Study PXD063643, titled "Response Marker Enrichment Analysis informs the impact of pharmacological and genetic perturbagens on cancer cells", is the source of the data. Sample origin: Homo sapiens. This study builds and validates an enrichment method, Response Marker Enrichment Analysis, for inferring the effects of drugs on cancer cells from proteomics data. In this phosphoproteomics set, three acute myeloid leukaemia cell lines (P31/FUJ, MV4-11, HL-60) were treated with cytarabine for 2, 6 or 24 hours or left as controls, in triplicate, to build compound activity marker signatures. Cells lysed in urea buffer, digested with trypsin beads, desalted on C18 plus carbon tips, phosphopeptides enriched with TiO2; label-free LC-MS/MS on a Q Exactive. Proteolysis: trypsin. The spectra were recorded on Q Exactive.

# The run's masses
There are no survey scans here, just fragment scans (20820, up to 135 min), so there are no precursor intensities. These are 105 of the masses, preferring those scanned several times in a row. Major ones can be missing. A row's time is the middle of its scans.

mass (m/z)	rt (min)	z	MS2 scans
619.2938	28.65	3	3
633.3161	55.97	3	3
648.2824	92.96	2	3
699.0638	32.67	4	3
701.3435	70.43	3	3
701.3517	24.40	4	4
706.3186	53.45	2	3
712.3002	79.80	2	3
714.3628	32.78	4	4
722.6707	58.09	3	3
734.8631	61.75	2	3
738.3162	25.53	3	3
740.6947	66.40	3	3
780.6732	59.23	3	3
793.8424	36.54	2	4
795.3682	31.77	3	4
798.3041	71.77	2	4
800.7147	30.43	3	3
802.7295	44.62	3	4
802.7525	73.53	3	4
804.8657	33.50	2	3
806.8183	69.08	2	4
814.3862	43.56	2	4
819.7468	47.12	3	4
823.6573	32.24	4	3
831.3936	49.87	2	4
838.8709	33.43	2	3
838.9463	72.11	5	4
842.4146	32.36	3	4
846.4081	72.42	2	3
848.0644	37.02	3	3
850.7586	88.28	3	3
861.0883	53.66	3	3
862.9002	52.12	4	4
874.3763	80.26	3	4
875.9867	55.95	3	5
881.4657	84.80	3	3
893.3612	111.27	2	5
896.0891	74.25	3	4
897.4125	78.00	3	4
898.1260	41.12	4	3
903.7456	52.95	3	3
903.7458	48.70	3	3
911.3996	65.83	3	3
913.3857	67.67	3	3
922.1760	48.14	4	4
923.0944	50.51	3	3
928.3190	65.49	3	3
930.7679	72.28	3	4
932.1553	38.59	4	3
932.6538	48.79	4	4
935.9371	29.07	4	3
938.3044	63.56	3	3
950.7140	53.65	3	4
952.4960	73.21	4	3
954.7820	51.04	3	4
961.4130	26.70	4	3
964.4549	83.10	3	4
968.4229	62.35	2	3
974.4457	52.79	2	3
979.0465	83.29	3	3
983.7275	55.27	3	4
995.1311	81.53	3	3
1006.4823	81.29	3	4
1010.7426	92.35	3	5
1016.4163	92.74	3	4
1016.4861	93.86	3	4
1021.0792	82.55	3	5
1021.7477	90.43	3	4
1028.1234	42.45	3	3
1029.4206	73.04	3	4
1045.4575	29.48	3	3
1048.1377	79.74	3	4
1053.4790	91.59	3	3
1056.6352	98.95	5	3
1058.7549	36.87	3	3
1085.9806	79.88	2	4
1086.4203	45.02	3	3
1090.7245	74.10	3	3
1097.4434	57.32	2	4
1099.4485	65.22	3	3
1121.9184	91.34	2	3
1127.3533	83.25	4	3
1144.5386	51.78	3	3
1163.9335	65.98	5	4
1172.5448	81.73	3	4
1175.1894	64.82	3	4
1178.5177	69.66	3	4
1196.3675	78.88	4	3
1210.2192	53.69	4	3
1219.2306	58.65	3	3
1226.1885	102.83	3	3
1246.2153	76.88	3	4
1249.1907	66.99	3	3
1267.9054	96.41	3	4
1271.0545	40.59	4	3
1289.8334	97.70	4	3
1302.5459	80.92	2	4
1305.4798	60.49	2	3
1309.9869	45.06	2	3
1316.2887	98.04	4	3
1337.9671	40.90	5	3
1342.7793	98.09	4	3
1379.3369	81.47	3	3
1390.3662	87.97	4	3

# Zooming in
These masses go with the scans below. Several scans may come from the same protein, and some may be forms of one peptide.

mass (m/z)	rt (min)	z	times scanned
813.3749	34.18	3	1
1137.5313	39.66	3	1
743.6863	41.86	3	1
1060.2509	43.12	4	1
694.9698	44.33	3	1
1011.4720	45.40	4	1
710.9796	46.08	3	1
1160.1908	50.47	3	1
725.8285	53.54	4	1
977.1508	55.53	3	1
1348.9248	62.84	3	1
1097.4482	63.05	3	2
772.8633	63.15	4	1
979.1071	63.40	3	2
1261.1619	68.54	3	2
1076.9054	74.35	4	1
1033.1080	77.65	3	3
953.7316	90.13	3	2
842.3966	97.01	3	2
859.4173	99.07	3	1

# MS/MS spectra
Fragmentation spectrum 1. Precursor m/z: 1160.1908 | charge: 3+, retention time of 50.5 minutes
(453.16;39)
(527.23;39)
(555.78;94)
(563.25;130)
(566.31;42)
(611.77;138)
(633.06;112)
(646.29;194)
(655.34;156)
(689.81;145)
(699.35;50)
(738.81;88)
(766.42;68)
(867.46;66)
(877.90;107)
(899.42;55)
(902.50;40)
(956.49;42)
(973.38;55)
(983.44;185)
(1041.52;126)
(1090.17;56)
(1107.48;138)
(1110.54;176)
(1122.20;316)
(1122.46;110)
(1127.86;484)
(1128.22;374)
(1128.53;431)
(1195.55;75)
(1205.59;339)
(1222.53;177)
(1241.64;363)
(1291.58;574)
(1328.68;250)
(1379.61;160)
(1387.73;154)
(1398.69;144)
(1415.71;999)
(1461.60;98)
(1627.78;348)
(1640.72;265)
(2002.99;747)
Ion assignments:
655.34: y5
899.42: y7 +ED
563.25: y9(2+) +PE
738.81: y12(2+) +SPS[+79.9663]
566.31: b5
766.42: b7 +SL
867.46: b8 +T
1041.52: b10 +SS
1241.64: b12 +SL
1328.68: b13 +S
1415.71: b14 +S
1627.78: b16 +PD
2002.99: b19 +IFD
1107.48: y9-H2O
1291.58: y11-H3PO4
646.29: y11-H3PO4(2+)
689.81: y12-H3PO4(2+)
1640.72: y14-H3PO4
983.44: y17-H3PO4(2+)
1110.54: b11-H2O
555.78: b11-H2O(2+)
1398.69: b14-NH3
699.35: b14-H2O(2+)
1128.53: b22-H3PO4(2+)
Likeliest peptide: RPPSQSLTSSSLSSPDIFDSPS[+79.9663]PEEDKEEHI
P(correct): 0.85
From: SH3 domain-containing kinase-binding protein 1 (SH3KBP1, Q96B97)

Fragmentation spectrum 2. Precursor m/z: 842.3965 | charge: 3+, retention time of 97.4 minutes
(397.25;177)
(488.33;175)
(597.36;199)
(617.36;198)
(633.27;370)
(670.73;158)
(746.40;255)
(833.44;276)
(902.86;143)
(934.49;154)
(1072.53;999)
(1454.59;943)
Ion assignments:
488.33: y4
617.36: y5 +E
746.40: y6 +E
833.44: y7 +S
934.49: y8 +T
397.25: b4-H3PO4
597.36: b6-H3PO4
Likeliest peptide: S[+79.9663]ILTSLLLNSSQS[+79.9663]STSEETVLR
P(correct): 0.10
Next best: S[+79.9663]ILTSLLLNSSQSS[+79.9663]TSEETVLR (confidence 0.10); SILTSLLLNSS[+79.9663]QSS[+79.9663]TSEETVLR (confidence 0.05); SILTSLLLNSSQS[+79.9663]S[+79.9663]TSEETVLR (confidence 0.05)
Too few site-determining ions to place the modification firmly.
From: Transcription intermediary factor 1-alpha (TRIM24, O15164), if the peptide is right

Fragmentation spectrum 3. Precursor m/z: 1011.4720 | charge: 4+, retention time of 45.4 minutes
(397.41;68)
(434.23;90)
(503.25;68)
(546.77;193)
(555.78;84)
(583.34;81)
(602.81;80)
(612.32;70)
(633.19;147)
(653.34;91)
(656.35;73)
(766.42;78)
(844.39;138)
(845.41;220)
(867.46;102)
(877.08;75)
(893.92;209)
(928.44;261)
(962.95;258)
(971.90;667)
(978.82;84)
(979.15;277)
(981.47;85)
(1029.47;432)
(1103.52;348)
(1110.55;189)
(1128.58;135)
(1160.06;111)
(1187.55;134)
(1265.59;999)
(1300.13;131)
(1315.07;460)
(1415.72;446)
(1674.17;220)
Relative to scan 1, this peptide measures about 564.31 Da heavier. The peaks in common include that scan's b7, b8 and b14. Shifted by that mass, divided by the ion's charge: that scan's y9(2+) to 845.41 (y14(2+) here).
Ion assignments:
583.34: y5
845.41: y14(2+)
844.39: y21(3+)
653.34: b6
766.42: b7 +L
867.46: b8 +T
434.23: b8(2+)
1128.58: b11 +SSS
1415.72: b14 +LSS
928.44: y16-H3PO4(2+)
1029.47: y18-H3PO4(2+)
1265.59: y22-H3PO4(2+)
1110.55: b11-H2O
555.78: b11-H2O(2+)
612.32: b12-H2O(2+)
Likeliest peptide: RPPSQSLTSSSLSSPDIFDSPS[+79.9663]PEEDKEEHISLAHR
P(correct): 0.70
Next best: RPPSQSLTSSSLSSPDIFDS[+79.9663]PSPEEDKEEHISLAHR (confidence 0.15)
Too few site-determining ions to place the modification firmly.
From: SH3 domain-containing kinase-binding protein 1 (SH3KBP1, Q96B97)

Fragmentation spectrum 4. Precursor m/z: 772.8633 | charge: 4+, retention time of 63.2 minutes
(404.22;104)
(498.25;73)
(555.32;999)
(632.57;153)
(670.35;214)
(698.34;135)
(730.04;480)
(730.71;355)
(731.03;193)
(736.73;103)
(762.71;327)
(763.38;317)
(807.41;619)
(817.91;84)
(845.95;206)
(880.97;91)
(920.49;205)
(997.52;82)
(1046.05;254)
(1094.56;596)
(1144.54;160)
Ion assignments:
555.32: y5
670.35: y6 +D
807.41: y7 +H
920.49: y8 +I
845.95: y15(2+)
762.71: y20(3+)
997.52: y18-H3PO4(2+)
1046.05: y19-H3PO4(2+)
1094.56: y20-H3PO4(2+)
Likeliest peptide: SC[+57.0215]DEPLTPPPHS[+79.9663]PTSMLQLIHDPVSPR
P(correct): 0.80
From: Lysine-specific demethylase 2A (KDM2A, Q9Y2K7), if the peptide is right

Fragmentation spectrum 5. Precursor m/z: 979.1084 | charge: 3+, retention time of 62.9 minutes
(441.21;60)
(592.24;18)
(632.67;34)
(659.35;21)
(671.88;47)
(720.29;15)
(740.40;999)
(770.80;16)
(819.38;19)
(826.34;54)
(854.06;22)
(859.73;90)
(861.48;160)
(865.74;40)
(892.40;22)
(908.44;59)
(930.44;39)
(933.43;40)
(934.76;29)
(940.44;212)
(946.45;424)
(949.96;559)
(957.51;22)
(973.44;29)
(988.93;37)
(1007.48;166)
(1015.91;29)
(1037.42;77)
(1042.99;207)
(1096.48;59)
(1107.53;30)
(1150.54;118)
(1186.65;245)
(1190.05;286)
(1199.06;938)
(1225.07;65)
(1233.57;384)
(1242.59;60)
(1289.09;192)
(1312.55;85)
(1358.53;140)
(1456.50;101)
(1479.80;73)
Ion assignments:
861.48: y7
1186.65: y10 +PID
671.88: y11(2+) +R
1479.80: y12 +H
740.40: y12(2+)
949.96: y16(2+)
1007.48: y17(2+) +N[+0.9840]
1042.99: y18(2+) +A
1456.50: b13
1190.05: y21-H3PO4(2+)
1233.57: y22-H3PO4(2+)
441.21: b4-H2O
1358.53: b13-H3PO4
826.34: b15-H3PO4(2+)
988.93: b18-H3PO4(2+)
946.45: p-H3PO4(3+)
Likeliest peptide: DKQSPS[+79.9663]QAN[+0.9840]GC[+57.0215]SDHRPIDILEMLSR
P(correct): 0.90
From: mRNA-decapping enzyme 1A (DCP1A, Q9NPI6)

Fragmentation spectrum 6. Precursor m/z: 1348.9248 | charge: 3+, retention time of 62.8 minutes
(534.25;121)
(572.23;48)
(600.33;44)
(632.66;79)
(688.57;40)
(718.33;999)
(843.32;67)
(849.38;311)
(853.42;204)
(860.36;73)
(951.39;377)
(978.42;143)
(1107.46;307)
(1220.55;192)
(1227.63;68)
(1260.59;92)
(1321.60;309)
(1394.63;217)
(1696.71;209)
Ion assignments:
534.25: y5
718.33: y7 +PS
849.38: y8 +M
978.42: y9 +E
1107.46: y10 +E
1220.55: y11 +L
1321.60: y12 +T
860.36: b8
843.32: b8-NH3
Likeliest peptide: NQMGDSNISS[+79.9663]PGLQPSTQLSNLGSTETLEEMPSGSQDK
P(correct): 0.20
Next best: NQMGDSNISSPGLQPSTQLSNLGS[+79.9663]TETLEEMPSGSQDK (confidence 0.15); NQMGDSNISSPGLQPSTQLS[+79.9663]NLGSTETLEEMPSGSQDK (confidence 0.05); NQMGDSNISSPGLQPS[+79.9663]TQLSNLGSTETLEEMPSGSQDK (confidence 0.05)
Too few site-determining ions to place the modification firmly.
From: mRNA-decapping enzyme 1A (DCP1A, Q9NPI6), if the peptide is right

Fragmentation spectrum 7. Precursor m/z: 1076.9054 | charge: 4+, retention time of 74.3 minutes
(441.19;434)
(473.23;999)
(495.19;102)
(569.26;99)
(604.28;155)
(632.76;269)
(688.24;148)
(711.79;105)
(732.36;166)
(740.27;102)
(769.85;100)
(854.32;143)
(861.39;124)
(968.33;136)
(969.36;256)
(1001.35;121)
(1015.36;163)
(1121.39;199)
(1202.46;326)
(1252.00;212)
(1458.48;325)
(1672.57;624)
Ion assignments:
473.23: y4
604.28: y5 +M
732.36: y6 +K
861.39: y7 +E
495.19: b4
740.27: b6 +MN
854.32: b7 +N
1001.35: b8 +M[+15.9949]
1202.46: y22-H3PO4(2+)
569.26: int. PEVDGA
Likeliest peptide: FSEMMNNM[+15.9949]GGDEDVDLPEVDGADDDSQDS[+79.9663]DDEKMPDLE at M+2
P(correct): 0.35
Next best: FSEMMNNM[+15.9949]GGDEDVDLPEVDGADDDS[+79.9663]QDSDDEKMPDLE at M+2 (confidence 0.20)
Too few site-determining ions to place the modification firmly.
From: Prostaglandin E synthase 3 (PTGES3, Q15185), if the peptide is right

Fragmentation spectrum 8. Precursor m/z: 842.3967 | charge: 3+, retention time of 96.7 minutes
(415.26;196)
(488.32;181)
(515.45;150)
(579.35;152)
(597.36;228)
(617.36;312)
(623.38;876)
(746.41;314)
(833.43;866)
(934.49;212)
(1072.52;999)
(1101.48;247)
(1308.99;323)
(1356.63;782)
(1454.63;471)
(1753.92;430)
Ion assignments:
488.32: y4
617.36: y5 +E
746.41: y6 +E
833.43: y7 +S
934.49: y8 +T
1101.48: y9 +S[+79.9663]
415.26: b4
597.36: b6-H2O
Likeliest peptide: SILTSLLLNSS[+79.9663]QSS[+79.9663]TSEETVLR
P(correct): 0.25
Next best: SILTSLLLNSSQS[+79.9663]S[+79.9663]TSEETVLR (confidence 0.15); SILTS[+79.9663]LLLNSSQSS[+79.9663]TSEETVLR (confidence 0.15); SILTSLLLNS[+79.9663]SQSS[+79.9663]TSEETVLR (confidence 0.10)
Too few site-determining ions to place the modification firmly.
From: Transcription intermediary factor 1-alpha (TRIM24, O15164), if the peptide is right

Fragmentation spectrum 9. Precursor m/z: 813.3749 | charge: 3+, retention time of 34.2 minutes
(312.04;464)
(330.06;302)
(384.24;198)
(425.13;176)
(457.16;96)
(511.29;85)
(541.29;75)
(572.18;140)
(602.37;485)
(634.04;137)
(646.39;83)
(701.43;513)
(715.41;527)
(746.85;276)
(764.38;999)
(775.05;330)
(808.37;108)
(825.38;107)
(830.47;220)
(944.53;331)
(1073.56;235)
Ion assignments:
602.37: y5
701.43: y6 +V
830.47: y7 +E
944.53: y8 +N
1073.56: y9 +E
384.24: b3 +VQR
Likeliest peptide: VQRPKEESS[+79.9663]EDENEVSNILR
P(correct): 0.45
Next best: VQRPKEES[+79.9663]SEDENEVSNILR (confidence 0.45)
Too few site-determining ions to place the modification firmly.
From: OTU domain-containing protein 4 (OTUD4, Q01804)

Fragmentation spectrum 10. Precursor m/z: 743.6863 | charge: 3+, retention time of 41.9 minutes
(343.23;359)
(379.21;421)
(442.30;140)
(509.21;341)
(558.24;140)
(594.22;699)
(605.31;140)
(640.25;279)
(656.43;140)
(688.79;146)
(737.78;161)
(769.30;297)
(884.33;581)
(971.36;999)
Ion assignments:
343.23: y3 +KPV
442.30: y4 +V
656.43: y6 +LT
379.21: b4
605.31: b6 +PE
737.78: b13(2+)
688.79: b13-H3PO4(2+)
Likeliest peptide: AAHVPENS[+79.9663]DTEQDVLTVKPV
P(correct): 0.60
Next best: AAHVPENSDT[+79.9663]EQDVLTVKPV (confidence 0.30)
Too few site-determining ions to place the modification firmly.
From: Zinc finger protein 106 (ZNF106, Q9H2Y7)

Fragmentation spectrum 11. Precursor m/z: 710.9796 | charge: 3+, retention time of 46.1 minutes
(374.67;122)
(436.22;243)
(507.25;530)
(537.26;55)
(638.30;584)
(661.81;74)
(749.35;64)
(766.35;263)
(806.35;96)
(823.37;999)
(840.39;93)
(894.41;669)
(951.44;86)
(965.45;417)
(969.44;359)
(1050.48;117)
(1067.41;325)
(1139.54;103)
Ion assignments:
436.22: y4
507.25: y5 +A
638.30: y6 +M
766.35: y7 +Q
823.37: y8 +G
894.41: y9 +A
965.45: y10 +A
661.81: y13(2+) +EEV
1067.41: b9
374.67: y7-H2O(2+)
806.35: y8-NH3
840.39: b8-H3PO4
969.44: b9-H3PO4
1139.54: b11-H3PO4
Likeliest peptide: AMTLS[+79.9663]PQEEVAAGQMASSSR
P(correct): 0.85
Next best: AMT[+79.9663]LSPQEEVAAGQMASSSR (confidence 0.10)
Too few site-determining ions to place the modification firmly.
From: Transforming acidic coiled-coil-containing protein 3 (TACC3, Q9Y6A5)

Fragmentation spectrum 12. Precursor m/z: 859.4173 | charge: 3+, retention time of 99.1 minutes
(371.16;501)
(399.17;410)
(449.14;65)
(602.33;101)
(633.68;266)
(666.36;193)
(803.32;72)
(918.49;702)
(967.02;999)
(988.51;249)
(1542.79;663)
Ion assignments:
988.51: y9
666.36: y12(2+) +PFV
1542.79: y14 +PN
918.49: y17(2+) +PPV
967.02: y18(2+) +P
399.17: b4-H3PO4
602.33: int. PPPVPN
Likeliest peptide: [-17.0265]-QAS[+79.9663]FFPPPVPNPFVQQTQIGSAR
P(correct): 0.90
From: Lysophosphatidylcholine acyltransferase 2 (LPCAT2, Q7L5N7)

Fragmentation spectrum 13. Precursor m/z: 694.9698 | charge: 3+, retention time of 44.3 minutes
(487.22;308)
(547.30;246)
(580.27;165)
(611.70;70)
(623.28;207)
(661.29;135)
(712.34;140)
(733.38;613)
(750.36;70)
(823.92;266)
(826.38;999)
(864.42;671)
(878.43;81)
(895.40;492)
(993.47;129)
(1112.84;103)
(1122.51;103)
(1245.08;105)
Ion assignments:
547.30: y5
733.38: y6 +W
864.42: y7 +M
993.47: y8 +E
487.22: b4
712.34: b7 +PGA
826.38: b8 +N
580.27: y10-H3PO4(2+)
878.43: y16-H3PO4(2+)
623.28: b6-H2O
895.40: b9-H3PO4
Likeliest peptide: DNTRPGANS[+79.9663]PEMWSEAIK
P(correct): 0.99
From: ATP-dependent RNA helicase DDX1 (DDX1, Q92499)

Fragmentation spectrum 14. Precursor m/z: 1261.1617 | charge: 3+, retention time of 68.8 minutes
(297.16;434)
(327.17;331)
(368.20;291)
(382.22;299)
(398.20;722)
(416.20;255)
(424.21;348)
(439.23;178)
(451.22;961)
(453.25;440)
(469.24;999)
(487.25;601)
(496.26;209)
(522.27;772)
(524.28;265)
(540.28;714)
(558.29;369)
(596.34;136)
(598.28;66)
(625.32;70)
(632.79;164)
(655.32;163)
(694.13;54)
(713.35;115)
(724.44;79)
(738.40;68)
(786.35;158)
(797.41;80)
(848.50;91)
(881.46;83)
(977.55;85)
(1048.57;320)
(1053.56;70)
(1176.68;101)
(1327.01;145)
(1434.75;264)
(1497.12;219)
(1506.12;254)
Ion assignments: none
Likeliest peptide: no reliable match

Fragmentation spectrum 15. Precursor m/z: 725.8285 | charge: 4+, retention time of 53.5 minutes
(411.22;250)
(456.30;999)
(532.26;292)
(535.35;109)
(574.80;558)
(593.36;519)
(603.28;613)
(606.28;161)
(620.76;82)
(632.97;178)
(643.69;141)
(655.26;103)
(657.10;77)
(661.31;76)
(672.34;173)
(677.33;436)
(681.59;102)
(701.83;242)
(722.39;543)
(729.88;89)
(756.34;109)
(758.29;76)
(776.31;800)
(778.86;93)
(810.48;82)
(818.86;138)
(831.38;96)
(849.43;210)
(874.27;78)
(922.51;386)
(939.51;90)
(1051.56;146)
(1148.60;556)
Ion assignments:
456.30: y4
593.36: y5 +H
722.39: y6 +E
922.51: y8 +SI
1051.56: y9 +E
1148.60: y10 +P
574.80: y10(2+)
874.27: b7
620.76: b10(2+) +PRL
776.31: b7-H3PO4
Likeliest peptide: RGS[+79.9663]QPST[+79.9663]PRLS[+79.9663]PTFPESIEHPLAR
P(correct): 0.45
Next best: RGSQPS[+79.9663]T[+79.9663]PRLS[+79.9663]PTFPESIEHPLAR (confidence 0.25); RGS[+79.9663]QPS[+79.9663]TPRLS[+79.9663]PTFPESIEHPLAR (confidence 0.10)
Too few site-determining ions to place the modification firmly.
From: RNA-binding E3 ubiquitin-protein ligase MEX3C (MEX3C, Q5U5Q3), if the peptide is right

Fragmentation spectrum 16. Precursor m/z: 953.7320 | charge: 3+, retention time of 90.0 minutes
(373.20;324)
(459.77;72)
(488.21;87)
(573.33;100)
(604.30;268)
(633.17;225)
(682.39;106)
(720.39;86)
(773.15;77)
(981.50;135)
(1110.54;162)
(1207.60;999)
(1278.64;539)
Ion assignments:
573.33: y5
720.39: y6 +F
981.50: y8 +NF
1110.54: y9 +E
1207.60: y10 +P
604.30: y10(2+)
1278.64: y11 +A
488.21: int. PENF
Likeliest peptide: [-17.0265]-QITQEEDDS[+79.9663]DEEVAPENFFSLPEK
P(correct): 0.60
Next best: [-17.0265]-QIT[+79.9663]QEEDDSDEEVAPENFFSLPEK (confidence 0.30)
Too few site-determining ions to place the modification firmly.
From: Proline-rich protein PRCC (PRCC, Q92733)

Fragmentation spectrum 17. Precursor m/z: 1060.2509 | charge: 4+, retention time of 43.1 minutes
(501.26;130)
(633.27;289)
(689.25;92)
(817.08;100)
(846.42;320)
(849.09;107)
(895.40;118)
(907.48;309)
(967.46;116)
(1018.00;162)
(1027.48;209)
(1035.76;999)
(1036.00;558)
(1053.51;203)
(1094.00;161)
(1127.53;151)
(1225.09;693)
Ion assignments:
907.48: y9
1018.00: y19(2+)
1225.09: y23(2+)
817.08: y23(3+)
501.26: b4
895.40: b15(2+)
846.42: b15-H3PO4(2+)
1053.51: b19-H3PO4(2+)
1035.76: p-H3PO4(4+)
Likeliest peptide: KEDKPEGQS[+79.9663]PVKAEWPSETPVLC[+57.0215]QQC[+57.0215]GGKPGVTFTSAK
P(correct): 0.60
From: (E3-independent) E2 ubiquitin-conjugating enzyme (UBE2O, Q9C0C9), if the peptide is right

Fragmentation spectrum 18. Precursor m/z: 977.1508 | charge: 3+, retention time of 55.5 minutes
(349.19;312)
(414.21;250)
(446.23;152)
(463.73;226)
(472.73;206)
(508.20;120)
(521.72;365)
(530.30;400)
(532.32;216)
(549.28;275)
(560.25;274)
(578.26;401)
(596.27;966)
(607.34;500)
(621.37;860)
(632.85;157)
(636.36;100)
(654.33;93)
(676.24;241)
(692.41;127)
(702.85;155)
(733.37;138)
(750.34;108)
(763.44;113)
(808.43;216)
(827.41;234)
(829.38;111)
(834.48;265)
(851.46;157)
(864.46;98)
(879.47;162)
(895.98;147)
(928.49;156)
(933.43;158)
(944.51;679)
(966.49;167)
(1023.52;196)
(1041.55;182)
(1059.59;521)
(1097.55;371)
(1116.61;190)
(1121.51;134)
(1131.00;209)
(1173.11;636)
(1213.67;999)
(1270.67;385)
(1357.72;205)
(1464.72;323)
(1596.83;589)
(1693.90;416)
Ion assignments:
621.37: y6
692.41: y7 +A
763.44: y8 +A
834.48: y9 +A
1059.59: y12 +PGA
530.30: y12(2+)
1116.61: y13 +G
1213.67: y14 +P
607.34: y14(2+)
1270.67: y15 +G
1357.72: y16 +S
1596.83: y19 +PAA
1693.90: y20 +P
895.98: y21(2+) +P
944.51: y22(2+) +P
1041.55: y24(2+) +PP
596.27: b7-H3PO4
676.24: b7-H2O
750.34: b9-H3PO4
349.19: int. PGPP
532.32: int. PHLLA
Likeliest peptide: EAAS[+79.9663]PGTPGPPPPPPAASGPGPGAAAAPHLLAA
P(correct): 0.75
Next best: EAASPGT[+79.9663]PGPPPPPPAASGPGPGAAAAPHLLAA (confidence 0.15)
Too few site-determining ions to place the modification firmly.
From: Krueppel-like factor 16 (KLF16, Q9BXK1)

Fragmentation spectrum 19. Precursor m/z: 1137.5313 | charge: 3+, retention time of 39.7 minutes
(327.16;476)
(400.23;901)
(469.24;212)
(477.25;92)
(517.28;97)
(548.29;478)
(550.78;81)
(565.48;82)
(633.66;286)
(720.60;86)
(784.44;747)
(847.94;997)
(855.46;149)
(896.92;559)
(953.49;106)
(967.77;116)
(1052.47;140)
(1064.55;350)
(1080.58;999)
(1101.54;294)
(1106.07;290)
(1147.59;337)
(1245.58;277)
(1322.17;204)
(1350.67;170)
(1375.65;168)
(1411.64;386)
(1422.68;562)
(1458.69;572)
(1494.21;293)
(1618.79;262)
Ion assignments:
400.23: y4
784.44: y8
855.46: y9 +A
1080.58: y11 +PQ
1375.65: y13 +S[+79.9663]Q
327.16: b4
469.24: b6 +AA
1411.64: b15
1350.67: y28-H3PO4(2+)
1422.68: y30-H3PO4(2+)
Likeliest peptide: [+42.0106]-AAAAAAGSGTPREEEGPAGEAAAS[+79.9663]QPQAPTSVPGAR
P(correct): 0.75
Next best: [+42.0106]-AAAAAAGSGT[+79.9663]PREEEGPAGEAAASQPQAPTSVPGAR (confidence 0.15)
Too few site-determining ions to place the modification firmly.
From: DNA polymerase epsilon subunit 4 (POLE4, Q9NR33)

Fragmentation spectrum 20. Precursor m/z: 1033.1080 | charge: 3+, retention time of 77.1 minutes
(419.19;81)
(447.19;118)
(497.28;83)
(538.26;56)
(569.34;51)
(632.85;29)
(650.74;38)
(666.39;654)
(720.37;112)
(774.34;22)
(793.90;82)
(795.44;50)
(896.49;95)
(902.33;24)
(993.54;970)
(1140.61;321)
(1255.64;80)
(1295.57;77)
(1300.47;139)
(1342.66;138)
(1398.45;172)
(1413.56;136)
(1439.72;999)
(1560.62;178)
Ion assignments:
569.34: y5
666.39: y6 +P
795.44: y7 +E
896.49: y8 +T
993.54: y9 +P
497.28: y9(2+)
1140.61: y10 +F
1255.64: y11 +D
1342.66: y12 +S
1439.72: y13 +P
720.37: y13(2+)
793.90: y14(2+) +F
902.33: b7
1398.45: b11
1300.47: b11-H3PO4
650.74: b11-H3PO4(2+)
1560.62: b13-H3PO4
447.19: int. FPSD
Likeliest peptide: KTS[+79.9663]FDQDS[+79.9663]DVDIFPSDFPTEPPSLPR
P(correct): 0.50
Next best: KT[+79.9663]SFDQDS[+79.9663]DVDIFPSDFPTEPPSLPR (confidence 0.30); KT[+79.9663]S[+79.9663]FDQDSDVDIFPSDFPTEPPSLPR (confidence 0.15)
Too few site-determining ions to place the modification firmly.
From: DNA topoisomerase 2-beta (TOP2B, Q02880)

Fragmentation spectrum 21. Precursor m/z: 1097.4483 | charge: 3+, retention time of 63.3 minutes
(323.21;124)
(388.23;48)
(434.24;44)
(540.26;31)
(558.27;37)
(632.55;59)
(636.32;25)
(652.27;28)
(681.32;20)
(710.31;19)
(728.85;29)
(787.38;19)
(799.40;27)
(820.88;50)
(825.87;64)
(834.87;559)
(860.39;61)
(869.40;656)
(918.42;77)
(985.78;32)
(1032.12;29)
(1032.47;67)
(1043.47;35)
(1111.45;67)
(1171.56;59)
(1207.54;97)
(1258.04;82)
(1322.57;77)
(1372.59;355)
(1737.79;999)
Ion assignments:
388.23: y4
636.32: y6 +TF
799.40: y7 +Y
1043.47: y9 +DE
1171.56: y10 +K
728.85: y13(2+) +GLD
820.88: y15-H3PO4(2+)
1737.79: y16-H3PO4
869.40: y16-H3PO4(2+)
1032.47: y18-H2O(2+)
1207.54: y22-H3PO4(2+)
1372.59: y25-H3PO4(2+)
681.32: b7-H3PO4
1111.45: b11-H3PO4
Likeliest peptide: AS[+79.9663]PITNDGEDEFVPS[+79.9663]DGLDKDEYTFSPGK
P(correct): 0.80
Next best: ASPIT[+79.9663]NDGEDEFVPS[+79.9663]DGLDKDEYTFSPGK (confidence 0.05)
Too few site-determining ions to place the modification firmly.
From: DNA topoisomerase 2-beta (TOP2B, Q02880)

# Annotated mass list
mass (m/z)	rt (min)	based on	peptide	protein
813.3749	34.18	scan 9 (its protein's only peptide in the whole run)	VQRPKEESS[+79.9663]EDENEVSNILR (site uncertain)	OTUD4 (rests on one peptide)
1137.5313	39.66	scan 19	[+42.0106]-AAAAAAGSGTPREEEGPAGEAAAS[+79.9663]QPQAPTSVPGAR (site uncertain)	POLE4
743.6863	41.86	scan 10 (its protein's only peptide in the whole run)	AAHVPENS[+79.9663]DTEQDVLTVKPV (site uncertain)	ZNF106 (rests on one peptide)
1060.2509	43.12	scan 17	KEDKPEGQS[+79.9663]PVKAEWPSETPVLC[+57.0215]QQC[+57.0215]GGKPGVTFTSAK (uncertain)	UBE2O, if the peptide is right
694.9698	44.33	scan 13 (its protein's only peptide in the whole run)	DNTRPGANS[+79.9663]PEMWSEAIK	DDX1 (rests on one peptide)
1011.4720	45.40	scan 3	RPPSQSLTSSSLSSPDIFDSPS[+79.9663]PEEDKEEHISLAHR (site uncertain)	SH3KBP1
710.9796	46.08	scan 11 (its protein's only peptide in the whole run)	AMTLS[+79.9663]PQEEVAAGQMASSSR (site uncertain)	TACC3 (rests on one peptide)
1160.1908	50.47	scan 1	RPPSQSLTSSSLSSPDIFDSPS[+79.9663]PEEDKEEHI	SH3KBP1
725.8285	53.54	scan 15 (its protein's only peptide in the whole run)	RGS[+79.9663]QPST[+79.9663]PRLS[+79.9663]PTFPESIEHPLAR (only a guess)	MEX3C, if the peptide is right (rests on one peptide)
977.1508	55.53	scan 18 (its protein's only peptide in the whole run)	EAAS[+79.9663]PGTPGPPPPPPAASGPGPGAAAAPHLLAA (site uncertain)	KLF16 (rests on one peptide)
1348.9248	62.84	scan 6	NQMGDSNISS[+79.9663]PGLQPSTQLSNLGSTETLEEMPSGSQDK (only a guess)	DCP1A, if the peptide is right
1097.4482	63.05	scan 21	AS[+79.9663]PITNDGEDEFVPS[+79.9663]DGLDKDEYTFSPGK (site uncertain)	TOP2B
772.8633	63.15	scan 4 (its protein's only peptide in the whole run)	SC[+57.0215]DEPLTPPPHS[+79.9663]PTSMLQLIHDPVSPR (uncertain)	KDM2A, if the peptide is right (rests on one peptide)
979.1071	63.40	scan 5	DKQSPS[+79.9663]QAN[+0.9840]GC[+57.0215]SDHRPIDILEMLSR	DCP1A
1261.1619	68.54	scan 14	unknown	-
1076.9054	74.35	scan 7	FSEMMNNM[+15.9949]GGDEDVDLPEVDGADDDSQDS[+79.9663]DDEKMPDLE at M+2 (only a guess)	PTGES3, if the peptide is right
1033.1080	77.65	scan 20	KTS[+79.9663]FDQDS[+79.9663]DVDIFPSDFPTEPPSLPR (site uncertain)	TOP2B
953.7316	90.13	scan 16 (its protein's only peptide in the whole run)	[-17.0265]-QITQEEDDS[+79.9663]DEEVAPENFFSLPEK (site uncertain)	PRCC (rests on one peptide)
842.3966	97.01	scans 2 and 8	SILTSLLLNSS[+79.9663]QSS[+79.9663]TSEETVLR (only a guess)	TRIM24, if the peptide is right
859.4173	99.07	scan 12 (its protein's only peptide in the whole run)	[-17.0265]-QAS[+79.9663]FFPPPVPNPFVQQTQIGSAR	LPCAT2 (rests on one peptide)

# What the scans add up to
- Scans 1 and 3: 2 peptides of SH3 domain-containing kinase-binding protein 1 (SH3KBP1, Q96B97). These scans cover residues 490-525 of its 665 residues.
- Scans 20 and 21: 2 peptides of DNA topoisomerase 2-beta (TOP2B, Q02880). These scans cover residues 1399-1427 and 1574-1599 of its 1626 residues.